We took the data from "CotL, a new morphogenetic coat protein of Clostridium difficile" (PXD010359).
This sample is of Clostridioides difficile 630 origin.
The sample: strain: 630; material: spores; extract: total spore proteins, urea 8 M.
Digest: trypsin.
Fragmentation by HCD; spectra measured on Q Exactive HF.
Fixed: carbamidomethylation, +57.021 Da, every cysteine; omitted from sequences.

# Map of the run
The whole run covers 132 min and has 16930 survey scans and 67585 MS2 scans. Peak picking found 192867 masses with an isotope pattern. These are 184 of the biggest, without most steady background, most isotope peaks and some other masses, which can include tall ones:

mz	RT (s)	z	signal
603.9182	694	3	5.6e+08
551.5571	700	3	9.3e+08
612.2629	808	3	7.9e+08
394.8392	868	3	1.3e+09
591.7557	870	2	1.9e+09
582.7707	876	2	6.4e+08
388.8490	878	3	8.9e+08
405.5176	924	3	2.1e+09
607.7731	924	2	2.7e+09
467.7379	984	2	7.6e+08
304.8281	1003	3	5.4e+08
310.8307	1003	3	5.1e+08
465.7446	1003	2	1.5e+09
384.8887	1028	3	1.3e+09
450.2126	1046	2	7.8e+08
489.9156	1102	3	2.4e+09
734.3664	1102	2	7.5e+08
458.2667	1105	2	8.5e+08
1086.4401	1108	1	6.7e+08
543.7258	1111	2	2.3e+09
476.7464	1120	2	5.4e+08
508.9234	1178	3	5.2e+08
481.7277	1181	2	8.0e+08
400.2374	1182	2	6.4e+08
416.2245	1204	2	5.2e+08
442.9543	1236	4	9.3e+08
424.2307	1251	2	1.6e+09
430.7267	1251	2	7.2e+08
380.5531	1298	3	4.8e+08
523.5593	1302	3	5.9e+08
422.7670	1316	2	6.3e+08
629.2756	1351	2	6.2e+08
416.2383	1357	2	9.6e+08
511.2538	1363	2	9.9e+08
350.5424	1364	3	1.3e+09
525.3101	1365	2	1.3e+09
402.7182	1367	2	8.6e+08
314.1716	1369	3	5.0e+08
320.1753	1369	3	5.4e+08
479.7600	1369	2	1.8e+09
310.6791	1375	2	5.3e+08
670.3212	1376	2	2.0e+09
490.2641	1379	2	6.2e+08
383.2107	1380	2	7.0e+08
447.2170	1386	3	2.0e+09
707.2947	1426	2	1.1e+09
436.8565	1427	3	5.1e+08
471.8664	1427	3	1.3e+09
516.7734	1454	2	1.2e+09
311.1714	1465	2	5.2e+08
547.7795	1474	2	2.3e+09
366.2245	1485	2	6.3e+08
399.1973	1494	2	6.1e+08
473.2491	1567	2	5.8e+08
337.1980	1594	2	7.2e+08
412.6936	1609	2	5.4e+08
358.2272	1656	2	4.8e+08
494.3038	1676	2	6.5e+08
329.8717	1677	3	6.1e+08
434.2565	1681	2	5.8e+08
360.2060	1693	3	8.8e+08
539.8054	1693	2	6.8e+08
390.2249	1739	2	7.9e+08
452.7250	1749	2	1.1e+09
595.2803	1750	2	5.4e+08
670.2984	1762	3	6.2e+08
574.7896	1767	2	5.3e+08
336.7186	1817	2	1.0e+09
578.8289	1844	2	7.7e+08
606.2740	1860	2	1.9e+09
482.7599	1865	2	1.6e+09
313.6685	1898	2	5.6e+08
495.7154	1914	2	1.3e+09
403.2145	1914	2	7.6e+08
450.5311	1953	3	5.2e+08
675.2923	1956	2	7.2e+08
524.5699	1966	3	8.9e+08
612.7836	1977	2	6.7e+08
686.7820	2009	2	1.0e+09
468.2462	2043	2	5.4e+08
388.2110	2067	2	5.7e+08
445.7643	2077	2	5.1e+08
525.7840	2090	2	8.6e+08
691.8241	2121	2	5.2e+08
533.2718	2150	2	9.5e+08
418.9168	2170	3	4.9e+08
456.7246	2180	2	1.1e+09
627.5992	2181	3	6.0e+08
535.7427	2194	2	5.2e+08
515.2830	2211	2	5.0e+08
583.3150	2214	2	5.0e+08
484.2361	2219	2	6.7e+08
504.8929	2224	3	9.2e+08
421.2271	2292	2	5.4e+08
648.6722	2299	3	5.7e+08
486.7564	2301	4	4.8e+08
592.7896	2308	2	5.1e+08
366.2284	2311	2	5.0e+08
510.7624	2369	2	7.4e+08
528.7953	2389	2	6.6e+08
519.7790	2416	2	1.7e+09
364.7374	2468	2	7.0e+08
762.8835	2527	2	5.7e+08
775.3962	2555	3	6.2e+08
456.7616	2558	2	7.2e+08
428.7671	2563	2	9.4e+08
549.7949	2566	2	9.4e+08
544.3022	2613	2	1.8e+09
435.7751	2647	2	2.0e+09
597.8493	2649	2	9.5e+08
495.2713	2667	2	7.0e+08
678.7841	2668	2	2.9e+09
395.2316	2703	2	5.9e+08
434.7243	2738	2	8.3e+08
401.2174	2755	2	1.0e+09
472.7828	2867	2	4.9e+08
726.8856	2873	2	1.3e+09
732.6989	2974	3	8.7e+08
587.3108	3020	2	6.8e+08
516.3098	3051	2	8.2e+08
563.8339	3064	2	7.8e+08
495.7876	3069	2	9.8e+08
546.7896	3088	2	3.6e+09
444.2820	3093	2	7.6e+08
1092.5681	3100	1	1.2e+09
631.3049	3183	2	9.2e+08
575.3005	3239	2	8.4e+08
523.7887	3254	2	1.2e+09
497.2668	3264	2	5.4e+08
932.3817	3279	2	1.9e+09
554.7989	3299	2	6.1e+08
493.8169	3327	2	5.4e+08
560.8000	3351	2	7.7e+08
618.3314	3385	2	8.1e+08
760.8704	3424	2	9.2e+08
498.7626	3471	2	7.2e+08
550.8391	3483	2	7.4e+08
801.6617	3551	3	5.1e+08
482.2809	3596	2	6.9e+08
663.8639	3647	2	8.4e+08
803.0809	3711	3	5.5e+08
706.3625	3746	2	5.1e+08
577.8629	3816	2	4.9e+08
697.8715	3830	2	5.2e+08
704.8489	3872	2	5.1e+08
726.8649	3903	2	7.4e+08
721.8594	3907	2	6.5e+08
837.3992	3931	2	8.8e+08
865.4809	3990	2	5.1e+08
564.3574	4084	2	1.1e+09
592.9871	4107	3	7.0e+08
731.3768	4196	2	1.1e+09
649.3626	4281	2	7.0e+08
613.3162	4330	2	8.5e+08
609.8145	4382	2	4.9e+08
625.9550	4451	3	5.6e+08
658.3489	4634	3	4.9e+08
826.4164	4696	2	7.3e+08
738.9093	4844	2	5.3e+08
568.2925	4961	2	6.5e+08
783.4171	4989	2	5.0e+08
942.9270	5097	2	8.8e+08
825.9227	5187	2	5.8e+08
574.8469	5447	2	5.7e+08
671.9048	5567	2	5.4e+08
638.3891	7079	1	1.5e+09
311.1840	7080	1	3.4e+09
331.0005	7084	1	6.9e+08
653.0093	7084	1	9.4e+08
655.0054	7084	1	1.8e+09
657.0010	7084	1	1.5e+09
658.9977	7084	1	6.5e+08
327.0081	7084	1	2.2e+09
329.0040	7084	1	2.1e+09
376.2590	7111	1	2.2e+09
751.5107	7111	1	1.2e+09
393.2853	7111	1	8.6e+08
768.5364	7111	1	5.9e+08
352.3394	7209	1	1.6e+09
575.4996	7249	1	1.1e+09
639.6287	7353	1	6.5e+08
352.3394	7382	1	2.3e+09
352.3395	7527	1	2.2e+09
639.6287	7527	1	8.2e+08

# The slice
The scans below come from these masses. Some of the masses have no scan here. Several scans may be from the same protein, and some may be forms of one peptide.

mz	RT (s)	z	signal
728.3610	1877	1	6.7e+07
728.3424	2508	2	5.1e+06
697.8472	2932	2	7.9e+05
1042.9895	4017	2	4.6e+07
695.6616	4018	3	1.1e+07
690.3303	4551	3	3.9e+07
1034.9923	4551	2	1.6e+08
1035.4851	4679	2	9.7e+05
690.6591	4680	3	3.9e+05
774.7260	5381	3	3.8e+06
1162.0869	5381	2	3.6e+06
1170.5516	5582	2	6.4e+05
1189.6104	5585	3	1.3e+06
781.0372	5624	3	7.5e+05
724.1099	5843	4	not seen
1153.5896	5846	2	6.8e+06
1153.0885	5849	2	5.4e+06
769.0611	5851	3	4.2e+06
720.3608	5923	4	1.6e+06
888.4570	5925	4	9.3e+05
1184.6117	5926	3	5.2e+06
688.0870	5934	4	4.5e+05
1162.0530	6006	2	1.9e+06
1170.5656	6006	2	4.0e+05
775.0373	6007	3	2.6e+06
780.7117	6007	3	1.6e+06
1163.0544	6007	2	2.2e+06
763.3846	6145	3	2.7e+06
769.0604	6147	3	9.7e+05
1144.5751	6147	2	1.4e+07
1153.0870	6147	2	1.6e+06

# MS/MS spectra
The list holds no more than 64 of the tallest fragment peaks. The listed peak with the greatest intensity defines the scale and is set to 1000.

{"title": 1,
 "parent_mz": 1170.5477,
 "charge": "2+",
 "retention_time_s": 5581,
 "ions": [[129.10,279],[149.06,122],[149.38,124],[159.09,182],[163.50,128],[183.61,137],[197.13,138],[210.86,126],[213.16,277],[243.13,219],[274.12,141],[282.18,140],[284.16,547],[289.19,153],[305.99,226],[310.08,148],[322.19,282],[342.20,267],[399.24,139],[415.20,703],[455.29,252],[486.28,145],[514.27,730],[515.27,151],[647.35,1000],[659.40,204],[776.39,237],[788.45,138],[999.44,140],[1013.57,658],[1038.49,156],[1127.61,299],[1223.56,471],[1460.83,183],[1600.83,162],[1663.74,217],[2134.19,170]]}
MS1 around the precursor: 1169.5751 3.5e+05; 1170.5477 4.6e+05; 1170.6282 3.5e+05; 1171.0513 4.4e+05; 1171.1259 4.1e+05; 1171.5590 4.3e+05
Identified fragments:
internal-PV 197.13
b(3) 284.16
y(2) 322.19
b(4) 415.20
b(5) 514.27
y(5) 647.35
y(6) 776.39
y(10) 1223.56
Best match: SPVMVVADGM[Oxidation]IGQMMEPVEFR at M+1 90%
From: Ferredoxin/flavodoxin oxidoreductase,alpha subunit (CD630_01160, Q18CK8)

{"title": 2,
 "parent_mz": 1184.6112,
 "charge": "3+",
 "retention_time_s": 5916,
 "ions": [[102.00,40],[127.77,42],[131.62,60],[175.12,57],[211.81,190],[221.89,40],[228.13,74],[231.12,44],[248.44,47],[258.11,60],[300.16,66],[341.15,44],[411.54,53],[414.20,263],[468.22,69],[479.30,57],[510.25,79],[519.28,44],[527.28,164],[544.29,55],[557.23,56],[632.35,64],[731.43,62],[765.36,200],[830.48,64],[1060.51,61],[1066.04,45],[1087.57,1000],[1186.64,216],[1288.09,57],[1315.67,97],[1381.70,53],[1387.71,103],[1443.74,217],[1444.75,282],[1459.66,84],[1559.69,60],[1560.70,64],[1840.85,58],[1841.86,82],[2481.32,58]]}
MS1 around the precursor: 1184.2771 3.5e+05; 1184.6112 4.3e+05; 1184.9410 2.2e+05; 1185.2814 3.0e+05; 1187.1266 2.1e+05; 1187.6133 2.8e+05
Identified fragments:
y(1) 175.12
internal-LN 228.13
b(2) 231.12
internal-QE 258.11
internal-EGI 300.16
y(4) 519.28
y(9)++ 544.29
y(5) 632.35
y(6) 731.43
y(7) 830.48
y(9) 1087.57
y(10) 1186.64
y(11) 1315.67
y(13) 1443.74
y(13) M+1 1444.75
Best match: VMTSSSSPGVALKQEGITYAVGAEVPCVVLNVMR at M+2 90%
From: Ferredoxin/flavodoxin oxidoreductase,alpha subunit (CD630_01160, Q18CK8)

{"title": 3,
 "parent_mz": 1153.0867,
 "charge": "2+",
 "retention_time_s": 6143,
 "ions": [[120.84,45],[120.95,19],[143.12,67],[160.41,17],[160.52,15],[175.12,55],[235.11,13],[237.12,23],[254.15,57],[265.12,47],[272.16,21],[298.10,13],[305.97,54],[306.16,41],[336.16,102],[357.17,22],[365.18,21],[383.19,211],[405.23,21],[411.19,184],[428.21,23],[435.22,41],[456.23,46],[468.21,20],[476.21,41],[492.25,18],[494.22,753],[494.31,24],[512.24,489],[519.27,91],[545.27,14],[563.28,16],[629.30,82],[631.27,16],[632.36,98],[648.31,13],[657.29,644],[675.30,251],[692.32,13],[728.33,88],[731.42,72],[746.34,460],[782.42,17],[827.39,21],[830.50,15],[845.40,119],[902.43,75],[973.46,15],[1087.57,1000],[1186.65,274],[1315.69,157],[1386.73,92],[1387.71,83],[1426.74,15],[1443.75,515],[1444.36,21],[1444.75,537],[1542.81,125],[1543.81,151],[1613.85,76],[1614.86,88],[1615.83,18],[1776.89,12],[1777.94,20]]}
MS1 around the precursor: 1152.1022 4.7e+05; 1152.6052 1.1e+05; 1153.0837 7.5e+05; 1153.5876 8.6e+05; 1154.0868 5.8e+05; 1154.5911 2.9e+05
Identified fragments:
y(1) 175.12
internal-YA 235.11
internal-TY-CO 237.12
internal-GIT-H2O 254.15
internal-TY 265.12
internal-GIT 272.16
b(3)-NH3 298.10
y(2) 306.16
internal-TYA 336.16
y(3) 405.23
b(4)-NH3 411.19
b(4) 428.21
internal-GITY 435.22
internal-VPCV 456.23
b(5)-NH3 512.24
y(4) 519.27
y(5) 632.36
b(6)-NH3 675.30
b(6) 692.32
y(6) 731.42
b(7)-NH3 746.34
y(7) 830.50
b(8)-NH3 845.40
b(9)-NH3 902.43
b(10)-NH3 973.46
y(9) 1087.57
y(10) 1186.65
y(11) 1315.69
y(12) 1386.73
y(13)-NH3 1426.74
y(13) 1443.75
y(13) M+1 1444.75
y(14) 1542.81
y(14) M+1 1543.81
y(15) 1613.85
y(15) M+1 1614.86
y(16) 1776.89
Best match: QEGITYAVGAEVPCVVLNVMR 99%
From: Ferredoxin/flavodoxin oxidoreductase,alpha subunit (CD630_01160, Q18CK8)

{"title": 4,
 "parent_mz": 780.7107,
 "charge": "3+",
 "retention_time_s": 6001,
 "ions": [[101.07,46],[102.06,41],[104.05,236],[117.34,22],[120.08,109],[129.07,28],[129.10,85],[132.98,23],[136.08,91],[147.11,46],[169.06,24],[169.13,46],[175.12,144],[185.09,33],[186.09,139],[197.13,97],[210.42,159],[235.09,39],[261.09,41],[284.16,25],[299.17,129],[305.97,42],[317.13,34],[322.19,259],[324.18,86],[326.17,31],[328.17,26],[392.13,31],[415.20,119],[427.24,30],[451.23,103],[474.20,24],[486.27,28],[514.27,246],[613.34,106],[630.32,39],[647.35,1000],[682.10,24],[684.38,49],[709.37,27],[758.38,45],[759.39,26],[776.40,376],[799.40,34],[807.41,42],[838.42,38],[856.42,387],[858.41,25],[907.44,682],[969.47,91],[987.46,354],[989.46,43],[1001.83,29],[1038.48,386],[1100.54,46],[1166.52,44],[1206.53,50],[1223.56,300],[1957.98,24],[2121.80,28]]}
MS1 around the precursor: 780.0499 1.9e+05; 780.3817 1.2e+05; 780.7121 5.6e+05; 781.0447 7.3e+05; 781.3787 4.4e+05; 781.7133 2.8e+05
Identified fragments:
immonium Q 101.07
immonium E 102.06
immonium M 104.05
immonium F 120.08
internal-PV-CO 169.13
y(1) 175.12
b(2) 185.09
internal-GQ 186.09
internal-PV 197.13
internal-ME 261.09
b(3) 284.16
internal-IGQ 299.17
internal-GQM 317.13
y(2) 322.19
y(5)++ 324.18
internal-EPV 326.17
internal-PVM 328.17
b(4) 415.20
internal-PVMV 427.24
y(3) 451.23
b(5) 514.27
b(6) 613.34
y(5)-NH3 630.32
y(5) 647.35
b(7) 684.38
y(6)-H2O 758.38
y(6) 776.40
b(8) 799.40
b(9)-H2O 838.42
b(9) 856.42
y(7) 907.44
y(8) 1038.48
y(9) 1166.52
y(10)-NH3 1206.53
y(10) 1223.56
Best match: SPVMVVADGM[Oxidation]IGQMMEPVEFR at M+1 90%
From: Ferredoxin/flavodoxin oxidoreductase,alpha subunit (CD630_01160, Q18CK8)

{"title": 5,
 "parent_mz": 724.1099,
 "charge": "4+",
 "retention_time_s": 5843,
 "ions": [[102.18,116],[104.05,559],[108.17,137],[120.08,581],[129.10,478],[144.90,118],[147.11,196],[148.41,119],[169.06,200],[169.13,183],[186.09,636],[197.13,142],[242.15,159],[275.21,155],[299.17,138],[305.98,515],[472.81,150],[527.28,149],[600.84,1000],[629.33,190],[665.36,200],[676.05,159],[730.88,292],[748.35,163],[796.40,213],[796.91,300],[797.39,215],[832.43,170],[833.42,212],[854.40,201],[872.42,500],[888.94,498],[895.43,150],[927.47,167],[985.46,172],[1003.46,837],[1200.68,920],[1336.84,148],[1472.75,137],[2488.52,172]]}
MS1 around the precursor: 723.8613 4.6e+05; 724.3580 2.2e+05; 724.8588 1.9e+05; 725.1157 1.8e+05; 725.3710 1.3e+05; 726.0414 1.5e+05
Identified fragments:
immonium M 104.05
immonium F 120.08
y(1)-H2O 129.10
y(1) 147.11
internal-PV-CO 169.13
internal-GQ 186.09
internal-PV 197.13
y(4)-H2O++ 242.15
y(2) 275.21
internal-IGQ 299.17
y(10)++ 600.84
b(6) 629.33
y(11)++ 665.36
y(12)++ 730.88
y(13)++ 796.40
y(13)++ M+1 796.91
b(8)-H2O 797.39
b(9)-H2O 854.40
b(9) 872.42
y(15)++ 888.94
b(10) 1003.46
y(10) 1200.68
Best match: SPVM[Oxidation]VVADGMIGQMMEPVEFRAPEKK at M+1 85%; another sequence or form 15%
From: Ferredoxin/flavodoxin oxidoreductase,alpha subunit (CD630_01160, Q18CK8)

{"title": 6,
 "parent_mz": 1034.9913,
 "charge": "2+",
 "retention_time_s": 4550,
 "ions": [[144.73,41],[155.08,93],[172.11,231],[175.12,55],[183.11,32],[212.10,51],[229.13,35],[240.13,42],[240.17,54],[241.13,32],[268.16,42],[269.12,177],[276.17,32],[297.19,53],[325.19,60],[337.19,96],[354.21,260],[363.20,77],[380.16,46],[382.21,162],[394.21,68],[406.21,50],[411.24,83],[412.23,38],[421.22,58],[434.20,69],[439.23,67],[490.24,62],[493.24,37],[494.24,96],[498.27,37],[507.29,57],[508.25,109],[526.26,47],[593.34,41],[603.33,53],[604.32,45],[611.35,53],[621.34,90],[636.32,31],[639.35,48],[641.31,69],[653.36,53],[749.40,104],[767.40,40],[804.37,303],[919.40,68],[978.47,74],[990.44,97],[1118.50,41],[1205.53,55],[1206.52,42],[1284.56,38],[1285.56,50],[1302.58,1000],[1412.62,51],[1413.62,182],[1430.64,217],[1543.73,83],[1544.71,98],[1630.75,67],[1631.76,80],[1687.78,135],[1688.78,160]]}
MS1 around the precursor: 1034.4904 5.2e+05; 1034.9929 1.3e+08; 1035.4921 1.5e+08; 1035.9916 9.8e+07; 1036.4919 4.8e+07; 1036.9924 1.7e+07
Identified fragments:
internal-GP 155.08
y(1) 175.12
b(3) 212.10
a(4) 241.13
internal-PGL 268.16
b(4) 269.12
y(2) 276.17
internal-GPGL 325.19
a(5) 354.21
y(3) 363.20
b(5) 382.21
a(6) 411.24
b(6)-H2O 421.22
b(6) 439.23
y(4) 494.24
a(7) 498.27
b(7)-H2O 508.25
b(7) 526.26
a(8) 611.35
b(8)-H2O 621.34
b(8) 639.35
y(5) 641.31
b(9)-H2O 749.40
b(9) 767.40
y(6) 804.37
y(7) 919.40
y(8) 990.44
y(9) 1118.50
y(10) 1205.53
y(11)-H2O 1284.56
y(11)-NH3 1285.56
y(11) 1302.58
y(12)-H2O 1412.62
y(12)-NH3 1413.62
y(12) 1430.64
y(13) 1543.73
y(14) 1630.75
y(14) M+1 1631.76
y(15) 1687.78
b(17)-H2O 1688.78
Best match: GGPGLGSIQPSQADYFMSTR 99%
From: Ferredoxin/flavodoxin oxidoreductase,alpha subunit (CD630_01160, Q18CK8)

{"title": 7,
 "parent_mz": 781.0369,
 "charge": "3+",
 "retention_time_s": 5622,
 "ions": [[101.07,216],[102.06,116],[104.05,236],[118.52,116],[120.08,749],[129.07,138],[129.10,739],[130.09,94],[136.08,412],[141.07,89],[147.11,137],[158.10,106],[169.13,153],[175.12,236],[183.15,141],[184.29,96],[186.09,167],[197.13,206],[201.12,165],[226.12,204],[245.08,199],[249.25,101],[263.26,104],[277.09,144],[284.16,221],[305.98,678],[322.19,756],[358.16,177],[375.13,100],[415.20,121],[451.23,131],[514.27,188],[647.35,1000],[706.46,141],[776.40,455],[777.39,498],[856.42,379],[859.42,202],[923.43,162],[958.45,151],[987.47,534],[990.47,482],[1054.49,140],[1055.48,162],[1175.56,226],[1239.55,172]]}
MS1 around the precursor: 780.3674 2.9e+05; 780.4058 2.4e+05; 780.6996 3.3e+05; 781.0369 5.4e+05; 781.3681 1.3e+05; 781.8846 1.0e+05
Identified fragments:
immonium Q 101.07
immonium E 102.06
immonium M 104.05
immonium F 120.08
internal-PV-CO 169.13
y(1) 175.12
internal-GQ 186.09
internal-PV 197.13
y(3)++ 226.12
internal-M[Oxidation]E 277.09
b(3) 284.16
y(2) 322.19
internal-ADGM 375.13
b(4) 415.20
y(3) 451.23
b(5) 514.27
y(5) 647.35
y(6) 776.40
b(9) 856.42
y(7) 923.43
b(10) 987.47
y(8)-CH4SO 990.47
y(8) 1054.49
y(10)-CH4SO 1175.56
y(10) 1239.55
Best match: SPVMVVADGMIGQMM[Oxidation]EPVEFR at M+2 98%
From: Ferredoxin/flavodoxin oxidoreductase,alpha subunit (CD630_01160, Q18CK8)

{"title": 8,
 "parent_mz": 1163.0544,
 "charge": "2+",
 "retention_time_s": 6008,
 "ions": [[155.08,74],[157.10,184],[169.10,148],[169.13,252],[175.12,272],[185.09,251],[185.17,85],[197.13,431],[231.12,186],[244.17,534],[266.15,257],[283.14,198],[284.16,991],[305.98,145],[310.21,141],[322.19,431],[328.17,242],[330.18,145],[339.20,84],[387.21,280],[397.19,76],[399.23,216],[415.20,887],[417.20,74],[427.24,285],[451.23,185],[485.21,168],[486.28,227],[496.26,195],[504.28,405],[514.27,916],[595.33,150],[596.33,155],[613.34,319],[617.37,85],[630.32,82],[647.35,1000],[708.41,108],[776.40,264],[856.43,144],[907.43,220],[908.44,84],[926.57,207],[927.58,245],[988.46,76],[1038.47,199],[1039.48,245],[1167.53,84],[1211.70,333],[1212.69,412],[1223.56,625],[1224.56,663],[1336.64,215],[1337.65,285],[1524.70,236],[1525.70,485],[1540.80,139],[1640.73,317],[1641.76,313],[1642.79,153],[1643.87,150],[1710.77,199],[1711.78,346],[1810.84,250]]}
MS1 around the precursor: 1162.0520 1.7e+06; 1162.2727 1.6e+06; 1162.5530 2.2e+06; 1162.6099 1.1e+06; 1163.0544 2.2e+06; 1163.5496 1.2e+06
Identified fragments:
a(2) 157.10
internal-PV-CO 169.13
y(1) 175.12
b(2) 185.09
internal-PV 197.13
internal-VM 231.12
b(3)-H2O 266.15
b(3) 284.16
y(2) 322.19
internal-VMV 330.18
a(4) 387.21
b(4)-H2O 397.19
b(4) 415.20
internal-PVMV 427.24
y(3) 451.23
a(5) 486.28
b(5)-H2O 496.26
b(5) 514.27
b(6)-H2O 595.33
b(6)-H2O M+1 596.33
b(6) 613.34
y(5)-NH3 630.32
y(5) 647.35
y(6) 776.40
b(9) 856.43
y(7) 907.43
y(8) 1038.47
y(8) M+1 1039.48
y(10) 1223.56
y(10) M+1 1224.56
y(11) 1336.64
y(11) M+1 1337.65
y(13) 1524.70
y(13) M+1 1525.70
y(15) 1710.77
y(15) M+1 1711.78
Best match: SPVMVVADGMIGQMMEPVEFR at M+2 99%
From: Ferredoxin/flavodoxin oxidoreductase,alpha subunit (CD630_01160, Q18CK8)

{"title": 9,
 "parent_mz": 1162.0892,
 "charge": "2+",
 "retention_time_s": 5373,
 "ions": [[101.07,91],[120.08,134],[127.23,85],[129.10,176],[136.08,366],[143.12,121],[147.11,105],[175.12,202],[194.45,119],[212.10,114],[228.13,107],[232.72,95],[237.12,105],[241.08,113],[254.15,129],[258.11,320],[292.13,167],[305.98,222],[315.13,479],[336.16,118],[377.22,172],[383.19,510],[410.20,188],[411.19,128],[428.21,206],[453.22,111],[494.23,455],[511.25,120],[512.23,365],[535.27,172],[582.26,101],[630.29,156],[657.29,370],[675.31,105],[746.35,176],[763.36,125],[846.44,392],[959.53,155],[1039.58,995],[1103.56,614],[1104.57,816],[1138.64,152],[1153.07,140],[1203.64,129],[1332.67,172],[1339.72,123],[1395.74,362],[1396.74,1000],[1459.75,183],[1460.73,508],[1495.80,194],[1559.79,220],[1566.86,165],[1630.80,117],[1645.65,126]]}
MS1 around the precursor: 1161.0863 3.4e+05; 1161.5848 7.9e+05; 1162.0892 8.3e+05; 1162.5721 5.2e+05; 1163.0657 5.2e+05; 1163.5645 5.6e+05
Identified fragments:
a(1) 101.07
immonium Y 136.08
y(1) 175.12
internal-AVG 228.13
b(2)-NH3 241.08
b(2) 258.11
b(3) 315.13
internal-TYA 336.16
b(4)-H2O 410.20
b(4)-NH3 411.19
b(4) 428.21
b(5)-H2O 511.25
b(5)-NH3 512.23
b(6)-NH3 675.31
b(7)-NH3 746.35
b(7) 763.36
y(9) 1104.57
parent-NH3++ 1153.07
y(10) 1203.64
y(11) 1332.67
y(13) 1460.73
y(14)-CH4SO 1495.80
y(14) 1559.79
y(15) 1630.80
Best match: QEGITYAVGAEVPCVVLN[Deamidated]VM[Oxidation]R at M+1 75%; QEGITYAVGAEVPCVVLNVM[Oxidation]R at M+2 15%
Either deamidation, or the instrument picked a heavier isotope.
From: Ferredoxin/flavodoxin oxidoreductase,alpha subunit (CD630_01160, Q18CK8)

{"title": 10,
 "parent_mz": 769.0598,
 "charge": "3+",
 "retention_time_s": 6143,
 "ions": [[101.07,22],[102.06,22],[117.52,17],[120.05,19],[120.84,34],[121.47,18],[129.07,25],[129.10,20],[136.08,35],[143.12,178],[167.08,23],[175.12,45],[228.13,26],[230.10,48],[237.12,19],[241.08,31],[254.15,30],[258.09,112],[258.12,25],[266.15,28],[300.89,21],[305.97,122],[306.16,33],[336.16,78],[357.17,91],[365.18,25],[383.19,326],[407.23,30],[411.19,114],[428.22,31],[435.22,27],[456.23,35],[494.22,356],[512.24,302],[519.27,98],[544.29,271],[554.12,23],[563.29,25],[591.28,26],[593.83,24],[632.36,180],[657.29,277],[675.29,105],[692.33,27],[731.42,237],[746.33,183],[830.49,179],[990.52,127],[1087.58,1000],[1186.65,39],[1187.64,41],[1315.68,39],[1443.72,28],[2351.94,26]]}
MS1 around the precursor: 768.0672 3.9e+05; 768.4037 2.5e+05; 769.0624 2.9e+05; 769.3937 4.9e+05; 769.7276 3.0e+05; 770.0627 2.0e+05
Same neutral mass as scan 3, at another charge and at about the same time. The peaks in common include that scan's y(4), y(5), y(6), y(7), y(9), y(10), y(11) and y(13).
Identified fragments:
a(1) 101.07
immonium E 102.06
internal-GA 129.07
immonium Y 136.08
y(1) 175.12
internal-LN 228.13
internal-PC-CO 230.10
b(2)-NH3 241.08
internal-PC 258.09
y(2) 306.16
internal-TYA 336.16
b(4)-NH3 411.19
b(4) 428.22
internal-VPCV 456.23
b(5)-NH3 512.24
y(4) 519.27
y(9)++ 544.29
y(10)++ 593.83
y(5) 632.36
b(6)-NH3 675.29
b(6) 692.33
y(6) 731.42
b(7)-NH3 746.33
y(7) 830.49
y(8) 990.52
y(9) 1087.58
y(10) 1186.65
y(10) M+1 1187.64
y(11) 1315.68
y(13) 1443.72
Best match: QEGITYAVGAEVPCVVLNVMR 99%
From: Ferredoxin/flavodoxin oxidoreductase,alpha subunit (CD630_01160, Q18CK8)

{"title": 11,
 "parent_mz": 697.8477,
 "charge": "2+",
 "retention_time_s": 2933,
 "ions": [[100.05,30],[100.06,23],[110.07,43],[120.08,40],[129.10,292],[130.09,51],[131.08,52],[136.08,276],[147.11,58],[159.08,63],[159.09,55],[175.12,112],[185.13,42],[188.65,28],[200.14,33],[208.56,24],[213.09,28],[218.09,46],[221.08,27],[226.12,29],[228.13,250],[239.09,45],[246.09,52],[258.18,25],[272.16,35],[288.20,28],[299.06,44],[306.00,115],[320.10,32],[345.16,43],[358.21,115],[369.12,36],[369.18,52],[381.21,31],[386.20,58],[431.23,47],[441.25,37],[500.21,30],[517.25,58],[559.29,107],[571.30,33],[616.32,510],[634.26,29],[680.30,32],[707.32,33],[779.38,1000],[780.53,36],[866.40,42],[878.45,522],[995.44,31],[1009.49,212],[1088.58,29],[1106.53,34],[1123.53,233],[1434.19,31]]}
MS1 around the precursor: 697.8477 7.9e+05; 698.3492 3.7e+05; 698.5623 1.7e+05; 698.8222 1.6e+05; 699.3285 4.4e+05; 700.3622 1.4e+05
Identified fragments:
a(2) 131.08
immonium Y 136.08
b(2) 159.08
y(1) 175.12
internal-AI 185.13
internal-IN-CO 200.14
internal-NM-CO 218.09
internal-IN 228.13
internal-NM 246.09
b(3) 272.16
internal-NMV 345.16
a(4) 358.21
b(4)-NH3 369.18
b(4) 386.20
y(5) 431.23
b(5)-NH3 500.21
b(5) 517.25
y(7) 559.29
b(6) 616.32
b(7) 779.38
y(10) 878.45
y(11) 1009.49
y(12)-NH3 1106.53
y(12) 1123.53
Best match: SAINMVYGGAGAGAR 99%
From: Ferredoxin/flavodoxin oxidoreductase,alpha subunit (CD630_01160, Q18CK8)

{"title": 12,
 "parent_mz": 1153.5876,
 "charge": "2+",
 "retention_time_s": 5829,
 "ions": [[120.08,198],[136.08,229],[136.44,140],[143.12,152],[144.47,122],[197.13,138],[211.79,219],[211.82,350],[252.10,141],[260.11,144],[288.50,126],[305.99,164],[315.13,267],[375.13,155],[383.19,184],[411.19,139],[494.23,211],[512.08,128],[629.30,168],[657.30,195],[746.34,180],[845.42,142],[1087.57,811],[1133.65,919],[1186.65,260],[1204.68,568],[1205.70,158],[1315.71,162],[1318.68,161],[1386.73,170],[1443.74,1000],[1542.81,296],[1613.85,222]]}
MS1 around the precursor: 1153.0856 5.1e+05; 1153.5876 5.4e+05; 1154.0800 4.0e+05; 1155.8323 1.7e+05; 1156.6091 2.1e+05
Identified fragments:
immonium Y 136.08
internal-VP 197.13
internal-CV 260.11
b(3) 315.13
b(4)-NH3 411.19
b(7)-NH3 746.34
b(8)-NH3 845.42
y(9) 1087.57
y(10) 1186.65
y(11) 1315.71
y(12) 1386.73
y(13) 1443.74
y(14) 1542.81
y(15) 1613.85
Best match: QEGITYAVGAEVPCVVLNVMR at M+1 90%
From: Ferredoxin/flavodoxin oxidoreductase,alpha subunit (CD630_01160, Q18CK8)

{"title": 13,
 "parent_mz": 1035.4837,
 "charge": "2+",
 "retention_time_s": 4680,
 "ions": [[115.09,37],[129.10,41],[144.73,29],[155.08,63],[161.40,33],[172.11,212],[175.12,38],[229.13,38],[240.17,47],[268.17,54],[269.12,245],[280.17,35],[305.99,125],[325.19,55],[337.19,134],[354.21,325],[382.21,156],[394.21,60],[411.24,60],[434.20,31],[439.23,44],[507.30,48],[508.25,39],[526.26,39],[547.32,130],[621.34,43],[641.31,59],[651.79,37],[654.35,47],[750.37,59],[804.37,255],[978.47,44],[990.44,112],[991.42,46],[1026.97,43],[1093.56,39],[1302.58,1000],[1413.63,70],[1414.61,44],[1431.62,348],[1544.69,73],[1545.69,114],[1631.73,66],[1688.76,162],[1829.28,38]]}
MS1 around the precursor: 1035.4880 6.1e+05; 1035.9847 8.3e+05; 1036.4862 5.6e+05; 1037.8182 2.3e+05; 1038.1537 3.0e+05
Relative to scan 6, the neutral mass is about 0.98 Da heavier. Shared peaks include scan 6's b(5), b(6), b(7), y(1), y(5), y(6), y(8) and y(11). Moved by the same mass: that scan's y(12) to 1431.62, y(13) to 1544.69, y(14) to 1631.73, y(15) to 1688.76.
Identified fragments:
internal-GP 155.08
y(1) 175.12
internal-PGL 268.17
b(4) 269.12
internal-GPGL 325.19
a(5) 354.21
b(5) 382.21
a(6) 411.24
b(6) 439.23
b(7)-H2O 508.25
b(7) 526.26
b(8)-H2O 621.34
y(5) 641.31
y(11)++ 651.79
b(9)-H2O 750.37
y(6) 804.37
y(18)++ 978.47
y(8) 990.44
parent-NH3++ 1026.97
y(11) 1302.58
y(12)-H2O 1413.63
y(12)-NH3 1414.61
y(12) 1431.62
y(13) 1544.69
y(13) M+1 1545.69
y(14) 1631.73
y(15) 1688.76
Best match: GGPGLGSIQ[Deamidated]PSQADYFMSTR 99%
From: Ferredoxin/flavodoxin oxidoreductase,alpha subunit (CD630_01160, Q18CK8)

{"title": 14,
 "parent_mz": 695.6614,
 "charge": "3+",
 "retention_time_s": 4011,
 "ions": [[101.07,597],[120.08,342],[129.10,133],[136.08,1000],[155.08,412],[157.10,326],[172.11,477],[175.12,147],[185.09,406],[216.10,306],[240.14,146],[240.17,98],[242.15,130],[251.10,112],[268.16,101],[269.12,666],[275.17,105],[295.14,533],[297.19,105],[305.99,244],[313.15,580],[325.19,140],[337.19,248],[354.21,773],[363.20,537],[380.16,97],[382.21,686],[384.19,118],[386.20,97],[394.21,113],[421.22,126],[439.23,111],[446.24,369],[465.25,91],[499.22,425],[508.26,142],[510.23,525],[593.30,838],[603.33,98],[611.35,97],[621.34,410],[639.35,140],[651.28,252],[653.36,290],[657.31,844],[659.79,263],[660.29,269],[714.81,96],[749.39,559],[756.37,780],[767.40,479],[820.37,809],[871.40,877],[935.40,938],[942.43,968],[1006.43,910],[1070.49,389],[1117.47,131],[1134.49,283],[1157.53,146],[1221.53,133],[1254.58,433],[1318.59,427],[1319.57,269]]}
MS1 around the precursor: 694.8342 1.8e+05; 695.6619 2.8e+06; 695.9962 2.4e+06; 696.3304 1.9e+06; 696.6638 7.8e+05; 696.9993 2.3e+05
Relative to scan 6, this peptide measures about 15.99 Da heavier. Recurring here: that scan's b(4), b(5), b(6), b(8), b(9), y(1) and y(3). Moved by the same mass: that scan's y(4) to 510.23, y(5) to 657.31, y(6) to 820.37, y(7) to 935.40, y(8) to 1006.43.
Identified fragments:
immonium Q 101.07
immonium F 120.08
immonium Y 136.08
internal-GP 155.08
internal-PS-CO 157.10
y(1) 175.12
internal-PS 185.09
internal-SQ 216.10
internal-IQ 242.15
internal-PGL 268.16
b(4) 269.12
internal-QPS-H2O 295.14
internal-QPS 313.15
internal-GPGL 325.19
a(5) 354.21
y(3) 363.20
b(5) 382.21
internal-PSQA 384.19
internal-GSIQ 386.20
b(6)-H2O 421.22
b(6) 439.23
y(4)-CH4SO 446.24
internal-PSQAD 499.22
b(7)-H2O 508.26
y(4) 510.23
y(5)-CH4SO 593.30
a(8) 611.35
b(8)-H2O 621.34
b(8) 639.35
y(11)-NH3++ 651.28
y(5) 657.31
y(11)++ 659.79
y(11)++ M+1 660.29
y(12)-H2O++ 714.81
b(9)-H2O 749.39
y(6)-CH4SO 756.37
b(9) 767.40
y(6) 820.37
y(7)-CH4SO 871.40
y(7) 935.40
y(8)-CH4SO 942.43
y(8) 1006.43
y(9)-CH4SO 1070.49
y(9)-NH3 1117.47
y(9) 1134.49
y(10)-CH4SO 1157.53
y(10) 1221.53
y(11)-CH4SO 1254.58
y(11) 1318.59
Best match: GGPGLGSIQPSQADYFM[Oxidation]STR 99%
From: Ferredoxin/flavodoxin oxidoreductase,alpha subunit (CD630_01160, Q18CK8)

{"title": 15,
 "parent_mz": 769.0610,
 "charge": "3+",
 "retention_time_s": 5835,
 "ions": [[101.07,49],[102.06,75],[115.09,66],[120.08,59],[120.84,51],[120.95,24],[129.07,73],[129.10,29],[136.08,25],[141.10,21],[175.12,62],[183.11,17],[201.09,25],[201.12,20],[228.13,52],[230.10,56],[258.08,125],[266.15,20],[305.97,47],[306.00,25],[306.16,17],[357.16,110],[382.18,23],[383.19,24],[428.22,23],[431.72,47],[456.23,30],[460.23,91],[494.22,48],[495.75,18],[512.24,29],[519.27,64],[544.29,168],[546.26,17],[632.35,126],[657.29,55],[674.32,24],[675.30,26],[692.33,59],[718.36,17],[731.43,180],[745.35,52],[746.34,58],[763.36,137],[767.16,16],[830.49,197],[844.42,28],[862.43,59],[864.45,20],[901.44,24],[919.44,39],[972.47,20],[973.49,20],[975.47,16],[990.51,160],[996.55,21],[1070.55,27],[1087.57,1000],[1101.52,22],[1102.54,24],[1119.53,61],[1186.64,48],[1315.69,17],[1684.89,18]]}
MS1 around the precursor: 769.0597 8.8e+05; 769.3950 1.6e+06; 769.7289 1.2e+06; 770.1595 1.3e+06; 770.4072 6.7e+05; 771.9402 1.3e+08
The same neutral mass as scan 3, at another charge, but 5 min earlier. Recurring here: scan 3's y(2), y(4), y(5), y(6), y(7), y(9), y(10) and y(11).
Identified fragments:
a(1) 101.07
immonium E 102.06
internal-GA 129.07
immonium Y 136.08
y(1) 175.12
internal-AE 201.09
internal-LN 228.13
y(2) 306.16
internal-VPC 357.16
b(4) 428.22
internal-VPCV 456.23
b(5)-NH3 512.24
y(4) 519.27
y(9)++ 544.29
y(5) 632.35
b(6)-H2O 674.32
b(6)-NH3 675.30
b(6) 692.33
y(6) 731.43
b(7)-H2O 745.35
b(7)-NH3 746.34
b(7) 763.36
y(7) 830.49
b(8)-H2O 844.42
b(8) 862.43
b(9)-H2O 901.44
b(9) 919.44
b(10)-H2O 972.47
y(8)-NH3 973.49
y(8) 990.51
y(9)-NH3 1070.55
y(9) 1087.57
b(11)-H2O 1101.52
b(11) 1119.53
y(10) 1186.64
y(11) 1315.69
Best match: QEGITYAVGAEVPCVVLNVMR 99%
From: Ferredoxin/flavodoxin oxidoreductase,alpha subunit (CD630_01160, Q18CK8)

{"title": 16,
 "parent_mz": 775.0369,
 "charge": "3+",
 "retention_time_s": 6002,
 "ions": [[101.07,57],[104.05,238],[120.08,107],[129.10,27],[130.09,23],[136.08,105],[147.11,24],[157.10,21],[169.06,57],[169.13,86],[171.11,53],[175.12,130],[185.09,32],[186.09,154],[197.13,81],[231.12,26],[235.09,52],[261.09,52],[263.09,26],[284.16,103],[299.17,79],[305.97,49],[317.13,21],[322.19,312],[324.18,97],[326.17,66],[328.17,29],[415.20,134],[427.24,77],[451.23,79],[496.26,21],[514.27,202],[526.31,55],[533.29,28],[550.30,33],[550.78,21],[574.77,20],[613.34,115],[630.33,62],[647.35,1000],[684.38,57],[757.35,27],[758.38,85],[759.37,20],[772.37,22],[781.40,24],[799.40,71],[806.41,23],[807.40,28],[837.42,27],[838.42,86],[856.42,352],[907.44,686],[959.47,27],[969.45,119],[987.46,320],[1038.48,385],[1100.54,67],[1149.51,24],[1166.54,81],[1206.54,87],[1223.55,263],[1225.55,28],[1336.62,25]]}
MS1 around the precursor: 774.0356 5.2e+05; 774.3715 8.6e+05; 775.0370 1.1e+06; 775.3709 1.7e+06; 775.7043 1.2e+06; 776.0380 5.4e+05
Identified fragments:
immonium Q 101.07
immonium M 104.05
immonium F 120.08
a(2) 157.10
internal-PV-CO 169.13
internal-VA 171.11
y(1) 175.12
b(2) 185.09
internal-GQ 186.09
internal-PV 197.13
internal-VM 231.12
internal-MM-CO 235.09
internal-ME 261.09
internal-MM 263.09
b(3) 284.16
internal-IGQ 299.17
internal-GQM 317.13
y(2) 322.19
y(5)++ 324.18
internal-EPV 326.17
internal-PVM 328.17
b(4) 415.20
internal-PVMV 427.24
y(3) 451.23
b(5)-H2O 496.26
b(5) 514.27
internal-PVMVV 526.31
y(4) 550.30
y(9)-H2O++ 574.77
b(6) 613.34
y(5)-NH3 630.33
y(5) 647.35
b(7) 684.38
y(6)-H2O 758.38
y(6)-NH3 759.37
b(8)-H2O 781.40
b(8) 799.40
b(9)-H2O 838.42
b(9) 856.42
y(7) 907.44
a(10) 959.47
b(10)-H2O 969.45
b(10) 987.46
y(8) 1038.48
b(11) 1100.54
y(9)-NH3 1149.51
y(9) 1166.54
y(10)-NH3 1206.54
y(10) 1223.55
Best match: SPVMVVADGMIGQMMEPVEFR 99%
From: Ferredoxin/flavodoxin oxidoreductase,alpha subunit (CD630_01160, Q18CK8)

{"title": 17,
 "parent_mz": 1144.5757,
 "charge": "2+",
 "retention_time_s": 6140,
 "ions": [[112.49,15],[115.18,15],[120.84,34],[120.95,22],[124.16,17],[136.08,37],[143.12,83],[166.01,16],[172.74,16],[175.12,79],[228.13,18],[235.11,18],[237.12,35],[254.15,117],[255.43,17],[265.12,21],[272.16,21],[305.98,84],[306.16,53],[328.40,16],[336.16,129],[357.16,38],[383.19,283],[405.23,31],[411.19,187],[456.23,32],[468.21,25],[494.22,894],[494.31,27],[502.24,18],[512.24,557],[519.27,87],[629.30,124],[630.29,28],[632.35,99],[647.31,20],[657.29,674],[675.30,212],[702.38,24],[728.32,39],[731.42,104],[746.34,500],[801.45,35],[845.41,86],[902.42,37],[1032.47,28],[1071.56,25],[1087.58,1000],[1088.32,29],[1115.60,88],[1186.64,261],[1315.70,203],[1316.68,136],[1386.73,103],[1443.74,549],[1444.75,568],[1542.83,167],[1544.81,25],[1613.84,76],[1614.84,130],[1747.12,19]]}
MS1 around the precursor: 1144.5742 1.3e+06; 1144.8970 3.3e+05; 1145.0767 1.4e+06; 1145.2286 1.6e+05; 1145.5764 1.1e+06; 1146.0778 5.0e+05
Relative to scan 10, this peptide measures about 17.02 Da lighter. Shared peaks include that scan's y(2), y(4), y(5), y(6), y(9), y(10), y(11) and y(13). Moved by the same mass: scan 10's b(4) to 411.19, b(6) to 675.30.
Identified fragments:
immonium Y 136.08
y(1) 175.12
internal-LN 228.13
internal-YA 235.11
internal-TY-CO 237.12
internal-GIT-H2O 254.15
internal-TY 265.12
internal-GIT 272.16
y(2) 306.16
internal-TYA 336.16
a(4) 383.19
y(3) 405.23
b(4) 411.19
internal-VPCV 456.23
b(5)-H2O 494.22
y(4)-NH3 502.24
b(5) 512.24
y(4) 519.27
y(5) 632.35
b(6)-H2O 657.29
b(6) 675.30
b(7)-H2O 728.32
y(6) 731.42
b(7) 746.34
b(8) 845.41
b(9) 902.42
y(9) 1087.58
y(10) 1186.64
y(11) 1315.70
y(12) 1386.73
y(13) 1443.74
y(13) M+1 1444.75
y(14) 1542.83
y(15) 1613.84
y(15) M+1 1614.84
Best match: [Gln->pyro-Glu]-QEGITYAVGAEVPCVVLNVMR 99%
From: Ferredoxin/flavodoxin oxidoreductase,alpha subunit (CD630_01160, Q18CK8)

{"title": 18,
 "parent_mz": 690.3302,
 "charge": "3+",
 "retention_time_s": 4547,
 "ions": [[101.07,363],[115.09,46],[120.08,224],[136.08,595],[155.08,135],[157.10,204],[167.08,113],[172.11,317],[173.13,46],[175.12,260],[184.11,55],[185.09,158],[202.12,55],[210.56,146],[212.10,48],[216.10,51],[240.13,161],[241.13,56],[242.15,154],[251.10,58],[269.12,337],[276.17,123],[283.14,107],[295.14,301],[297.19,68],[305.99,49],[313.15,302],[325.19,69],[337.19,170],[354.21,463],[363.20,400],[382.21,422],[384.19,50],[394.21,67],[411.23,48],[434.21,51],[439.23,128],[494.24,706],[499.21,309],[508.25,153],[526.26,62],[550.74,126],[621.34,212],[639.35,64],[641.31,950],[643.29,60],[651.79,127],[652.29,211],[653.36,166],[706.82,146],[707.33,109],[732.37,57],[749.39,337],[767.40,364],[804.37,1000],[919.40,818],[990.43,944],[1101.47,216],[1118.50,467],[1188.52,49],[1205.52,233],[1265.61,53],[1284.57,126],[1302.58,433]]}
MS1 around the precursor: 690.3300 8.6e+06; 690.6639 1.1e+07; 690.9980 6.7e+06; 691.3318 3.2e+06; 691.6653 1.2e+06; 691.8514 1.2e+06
The same neutral mass as scan 6, in a different charge state and at about the same time. Shared peaks include scan 6's y(4), y(5), y(6), y(7), y(8), y(9), y(10) and y(11).
Identified fragments:
immonium Q 101.07
immonium F 120.08
immonium Y 136.08
internal-GP 155.08
internal-PS-CO 157.10
internal-PS-H2O 167.08
y(1) 175.12
a(3) 184.11
internal-PS 185.09
b(3) 212.10
internal-SQ 216.10
a(4) 241.13
internal-IQ 242.15
b(4) 269.12
y(2) 276.17
internal-QPS-H2O 295.14
internal-QPS 313.15
internal-GPGL 325.19
a(5) 354.21
y(3) 363.20
b(5) 382.21
internal-PSQA 384.19
a(6) 411.23
b(6) 439.23
y(4) 494.24
internal-PSQAD 499.21
b(7)-H2O 508.25
b(7) 526.26
y(9)-H2O++ 550.74
b(8)-H2O 621.34
b(8) 639.35
y(5) 641.31
y(11)++ 651.79
y(12)-H2O++ 706.82
b(9)-H2O 749.39
b(9) 767.40
y(6) 804.37
y(7) 919.40
y(8) 990.43
y(9)-NH3 1101.47
y(9) 1118.50
y(10) 1205.52
b(14) 1265.61
y(11)-H2O 1284.57
y(11) 1302.58
Best match: GGPGLGSIQPSQADYFMSTR 99%
From: Ferredoxin/flavodoxin oxidoreductase,alpha subunit (CD630_01160, Q18CK8)

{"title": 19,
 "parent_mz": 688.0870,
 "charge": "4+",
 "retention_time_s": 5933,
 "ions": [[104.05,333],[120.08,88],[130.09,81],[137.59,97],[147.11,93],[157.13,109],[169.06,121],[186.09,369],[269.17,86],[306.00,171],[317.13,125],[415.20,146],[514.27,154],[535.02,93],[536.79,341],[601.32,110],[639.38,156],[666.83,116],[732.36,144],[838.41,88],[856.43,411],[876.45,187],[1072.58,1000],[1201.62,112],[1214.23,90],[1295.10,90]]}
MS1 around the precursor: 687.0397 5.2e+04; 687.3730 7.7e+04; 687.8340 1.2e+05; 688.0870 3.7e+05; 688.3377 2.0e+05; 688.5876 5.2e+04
Identified fragments:
immonium M 104.05
immonium F 120.08
y(1)-NH3 130.09
y(1) 147.11
internal-GQ 186.09
internal-GQM 317.13
b(4) 415.20
b(5) 514.27
y(9)++ 536.79
y(10)++ 601.32
y(11)++ 666.83
y(12)++ 732.36
b(9)-H2O 838.41
b(9) 856.43
y(7) 876.45
y(9) 1072.58
y(10) 1201.62
Best match: SPVMVVADGMIGQMMEPVEFRAPEK at M+1 90%
From: Ferredoxin/flavodoxin oxidoreductase,alpha subunit (CD630_01160, Q18CK8)

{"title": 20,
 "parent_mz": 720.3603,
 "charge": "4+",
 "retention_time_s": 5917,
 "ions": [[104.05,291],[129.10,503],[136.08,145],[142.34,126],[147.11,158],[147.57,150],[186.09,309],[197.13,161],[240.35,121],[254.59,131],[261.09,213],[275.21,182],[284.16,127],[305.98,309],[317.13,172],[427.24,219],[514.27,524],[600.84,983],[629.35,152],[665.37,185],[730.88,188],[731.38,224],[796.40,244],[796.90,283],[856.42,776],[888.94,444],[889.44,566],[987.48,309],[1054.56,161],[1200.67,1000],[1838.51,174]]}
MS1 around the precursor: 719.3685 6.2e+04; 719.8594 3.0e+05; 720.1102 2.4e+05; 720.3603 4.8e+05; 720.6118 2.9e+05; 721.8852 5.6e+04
Identified fragments:
immonium M 104.05
y(1)-H2O 129.10
y(1) 147.11
internal-GQ 186.09
internal-PV 197.13
internal-ME 261.09
y(2) 275.21
b(3) 284.16
internal-GQM 317.13
internal-PVMV 427.24
b(5) 514.27
y(10)++ 600.84
y(11)++ 665.37
y(12)++ 730.88
y(12)++ M+1 731.38
y(13)++ 796.40
y(13)++ M+1 796.90
b(9) 856.42
y(15)++ 888.94
y(15)++ M+1 889.44
b(10) 987.48
y(10) 1200.67
Best match: SPVMVVADGMIGQMMEPVEFRAPEKK at M+2 90%
From: Ferredoxin/flavodoxin oxidoreductase,alpha subunit (CD630_01160, Q18CK8)

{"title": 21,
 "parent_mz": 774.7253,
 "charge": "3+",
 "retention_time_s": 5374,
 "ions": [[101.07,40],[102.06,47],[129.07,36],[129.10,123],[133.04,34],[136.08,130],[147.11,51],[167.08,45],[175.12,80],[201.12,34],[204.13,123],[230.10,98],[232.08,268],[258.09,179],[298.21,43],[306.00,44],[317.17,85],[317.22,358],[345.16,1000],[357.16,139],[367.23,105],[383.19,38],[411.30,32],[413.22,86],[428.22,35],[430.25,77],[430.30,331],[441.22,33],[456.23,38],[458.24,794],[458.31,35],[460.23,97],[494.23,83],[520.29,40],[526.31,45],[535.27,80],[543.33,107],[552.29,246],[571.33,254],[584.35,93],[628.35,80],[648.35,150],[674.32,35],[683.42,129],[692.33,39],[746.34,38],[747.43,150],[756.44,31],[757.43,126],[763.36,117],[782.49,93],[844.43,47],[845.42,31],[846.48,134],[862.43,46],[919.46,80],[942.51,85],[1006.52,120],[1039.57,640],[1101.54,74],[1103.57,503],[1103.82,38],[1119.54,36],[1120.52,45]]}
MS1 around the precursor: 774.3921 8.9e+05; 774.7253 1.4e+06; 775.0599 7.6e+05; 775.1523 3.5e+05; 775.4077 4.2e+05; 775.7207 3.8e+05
Identified fragments:
a(1) 101.07
immonium E 102.06
immonium C(cam) 133.04
immonium Y 136.08
y(1) 175.12
internal-VPC 357.16
b(4) 428.22
internal-VPCV 456.23
y(9)-CH4SO++ 520.29
y(4) 535.27
y(9)++ 552.29
y(5)-CH4SO 584.35
y(5) 648.35
b(6)-H2O 674.32
y(6)-CH4SO 683.42
b(6) 692.33
b(7)-NH3 746.34
y(6) 747.43
b(7) 763.36
y(7)-CH4SO 782.49
b(8)-H2O 844.43
b(8)-NH3 845.42
y(7) 846.48
b(8) 862.43
b(9) 919.46
y(8)-CH4SO 942.51
y(8) 1006.52
y(9)-CH4SO 1039.57
b(11)-H2O 1101.54
y(9) 1103.57
b(11) 1119.54
Best match: QEGITYAVGAEVPCVVLNVM[Oxidation]R at M+1 99%
From: Ferredoxin/flavodoxin oxidoreductase,alpha subunit (CD630_01160, Q18CK8)

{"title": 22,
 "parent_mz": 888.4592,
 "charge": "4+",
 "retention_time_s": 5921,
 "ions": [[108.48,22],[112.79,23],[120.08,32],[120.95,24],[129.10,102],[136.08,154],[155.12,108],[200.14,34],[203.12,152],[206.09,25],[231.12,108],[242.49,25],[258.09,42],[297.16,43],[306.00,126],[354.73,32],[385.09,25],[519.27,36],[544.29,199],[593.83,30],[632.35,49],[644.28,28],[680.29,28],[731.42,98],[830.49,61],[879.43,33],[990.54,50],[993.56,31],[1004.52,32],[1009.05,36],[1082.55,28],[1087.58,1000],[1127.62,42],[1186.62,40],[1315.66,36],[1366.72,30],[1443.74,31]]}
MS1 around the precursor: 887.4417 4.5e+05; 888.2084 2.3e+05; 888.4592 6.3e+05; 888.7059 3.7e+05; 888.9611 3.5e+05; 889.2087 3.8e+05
Identified fragments:
immonium Y 136.08
y(3)++ 203.12
b(2) 231.12
y(4) 519.27
y(9)++ 544.29
y(10)++ 593.83
y(5) 632.35
b(7) 680.29
y(6) 731.42
y(7) 830.49
y(8) 990.54
b(20)++ 1004.52
b(22)++ 1082.55
y(9) 1087.58
y(11) 1315.66
y(13) 1443.74
Best match: VMTSSSSPGVALKQEGITYAVGAEVPCVVLNVMR at M+1 90%
From: Ferredoxin/flavodoxin oxidoreductase,alpha subunit (CD630_01160, Q18CK8)

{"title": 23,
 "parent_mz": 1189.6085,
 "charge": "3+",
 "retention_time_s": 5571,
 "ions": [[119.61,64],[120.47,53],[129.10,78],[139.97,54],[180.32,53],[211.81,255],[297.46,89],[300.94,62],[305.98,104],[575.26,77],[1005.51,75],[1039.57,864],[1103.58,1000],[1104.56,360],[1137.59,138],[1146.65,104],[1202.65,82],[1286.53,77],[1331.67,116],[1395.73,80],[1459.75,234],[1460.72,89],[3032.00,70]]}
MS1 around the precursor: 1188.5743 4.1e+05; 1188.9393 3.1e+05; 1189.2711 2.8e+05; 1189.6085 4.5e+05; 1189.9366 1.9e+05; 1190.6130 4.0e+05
Identified fragments:
b(6)-H2O 575.26
y(9)-CH4SO 1039.57
y(9) 1103.58
y(10) 1202.65
y(11) 1331.67
y(13)-CH4SO 1395.73
y(13) 1459.75
Best match: VMTSSSSPGVALKQEGITYAVGAEVPCVVLNVM[Oxidation]R at M+1 60%; another sequence or form 40%
From: Ferredoxin/flavodoxin oxidoreductase,alpha subunit (CD630_01160, Q18CK8), if the peptide is right

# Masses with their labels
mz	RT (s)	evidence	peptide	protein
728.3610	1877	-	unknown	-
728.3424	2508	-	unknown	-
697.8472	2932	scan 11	SAINMVYGGAGAGAR	Ferredoxin/flavodoxin oxidoreductase,alpha subunit (Q18CK8)
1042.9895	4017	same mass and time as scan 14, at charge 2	GGPGLGSIQPSQADYFM[Oxidation]STR	Ferredoxin/flavodoxin oxidoreductase,alpha subunit (Q18CK8)
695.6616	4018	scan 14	GGPGLGSIQPSQADYFM[Oxidation]STR	Ferredoxin/flavodoxin oxidoreductase,alpha subunit (Q18CK8)
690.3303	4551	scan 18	GGPGLGSIQPSQADYFMSTR	Ferredoxin/flavodoxin oxidoreductase,alpha subunit (Q18CK8)
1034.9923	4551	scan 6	GGPGLGSIQPSQADYFMSTR	Ferredoxin/flavodoxin oxidoreductase,alpha subunit (Q18CK8)
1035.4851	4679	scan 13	GGPGLGSIQ[Deamidated]PSQADYFMSTR	Ferredoxin/flavodoxin oxidoreductase,alpha subunit (Q18CK8)
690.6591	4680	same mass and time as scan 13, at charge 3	GGPGLGSIQ[Deamidated]PSQADYFMSTR	Ferredoxin/flavodoxin oxidoreductase,alpha subunit (Q18CK8)
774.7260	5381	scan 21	QEGITYAVGAEVPCVVLNVM[Oxidation]R at M+1	Ferredoxin/flavodoxin oxidoreductase,alpha subunit (Q18CK8)
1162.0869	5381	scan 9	QEGITYAVGAEVPCVVLN[Deamidated]VM[Oxidation]R at M+1 (uncertain)	Ferredoxin/flavodoxin oxidoreductase,alpha subunit (Q18CK8)
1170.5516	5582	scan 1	SPVMVVADGM[Oxidation]IGQMMEPVEFR at M+1	Ferredoxin/flavodoxin oxidoreductase,alpha subunit (Q18CK8)
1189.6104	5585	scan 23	VMTSSSSPGVALKQEGITYAVGAEVPCVVLNVM[Oxidation]R at M+1 (uncertain)	Ferredoxin/flavodoxin oxidoreductase,alpha subunit (Q18CK8), if the peptide is right
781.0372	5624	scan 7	SPVMVVADGMIGQMM[Oxidation]EPVEFR at M+2	Ferredoxin/flavodoxin oxidoreductase,alpha subunit (Q18CK8)
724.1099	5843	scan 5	SPVM[Oxidation]VVADGMIGQMMEPVEFRAPEKK at M+1	Ferredoxin/flavodoxin oxidoreductase,alpha subunit (Q18CK8)
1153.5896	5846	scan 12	QEGITYAVGAEVPCVVLNVMR at M+1	Ferredoxin/flavodoxin oxidoreductase,alpha subunit (Q18CK8)
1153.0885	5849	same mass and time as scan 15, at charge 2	QEGITYAVGAEVPCVVLNVMR	Ferredoxin/flavodoxin oxidoreductase,alpha subunit (Q18CK8)
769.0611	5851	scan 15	QEGITYAVGAEVPCVVLNVMR	Ferredoxin/flavodoxin oxidoreductase,alpha subunit (Q18CK8)
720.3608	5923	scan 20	SPVMVVADGMIGQMMEPVEFRAPEKK at M+2	Ferredoxin/flavodoxin oxidoreductase,alpha subunit (Q18CK8)
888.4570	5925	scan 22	VMTSSSSPGVALKQEGITYAVGAEVPCVVLNVMR at M+1	Ferredoxin/flavodoxin oxidoreductase,alpha subunit (Q18CK8)
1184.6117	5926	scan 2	VMTSSSSPGVALKQEGITYAVGAEVPCVVLNVMR at M+2	Ferredoxin/flavodoxin oxidoreductase,alpha subunit (Q18CK8)
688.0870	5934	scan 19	SPVMVVADGMIGQMMEPVEFRAPEK at M+1	Ferredoxin/flavodoxin oxidoreductase,alpha subunit (Q18CK8)
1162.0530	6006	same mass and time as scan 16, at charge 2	SPVMVVADGMIGQMMEPVEFR	Ferredoxin/flavodoxin oxidoreductase,alpha subunit (Q18CK8)
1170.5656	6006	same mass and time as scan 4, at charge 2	SPVMVVADGM[Oxidation]IGQMMEPVEFR at M+1	Ferredoxin/flavodoxin oxidoreductase,alpha subunit (Q18CK8)
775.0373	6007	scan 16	SPVMVVADGMIGQMMEPVEFR	Ferredoxin/flavodoxin oxidoreductase,alpha subunit (Q18CK8)
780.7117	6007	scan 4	SPVMVVADGM[Oxidation]IGQMMEPVEFR at M+1	Ferredoxin/flavodoxin oxidoreductase,alpha subunit (Q18CK8)
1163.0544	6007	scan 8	SPVMVVADGMIGQMMEPVEFR at M+2	Ferredoxin/flavodoxin oxidoreductase,alpha subunit (Q18CK8)
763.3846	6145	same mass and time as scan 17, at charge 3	[Gln->pyro-Glu]-QEGITYAVGAEVPCVVLNVMR	Ferredoxin/flavodoxin oxidoreductase,alpha subunit (Q18CK8)
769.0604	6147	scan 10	QEGITYAVGAEVPCVVLNVMR	Ferredoxin/flavodoxin oxidoreductase,alpha subunit (Q18CK8)
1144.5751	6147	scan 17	[Gln->pyro-Glu]-QEGITYAVGAEVPCVVLNVMR	Ferredoxin/flavodoxin oxidoreductase,alpha subunit (Q18CK8)
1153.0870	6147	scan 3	QEGITYAVGAEVPCVVLNVMR	Ferredoxin/flavodoxin oxidoreductase,alpha subunit (Q18CK8)

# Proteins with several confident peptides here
- Scans 1, 2, 3, 4, 5, 6, 7, 8, 9, 10, 11, 12, 13, 14, 15, 16, 17, 18, 19, 20, 21 and 22: 7 peptides of Ferredoxin/flavodoxin oxidoreductase,alpha subunit (CD630_01160, Q18CK8). These scans cover residues 58-126 and 162-187 of its 359 residues. Scan 23 may belong here too.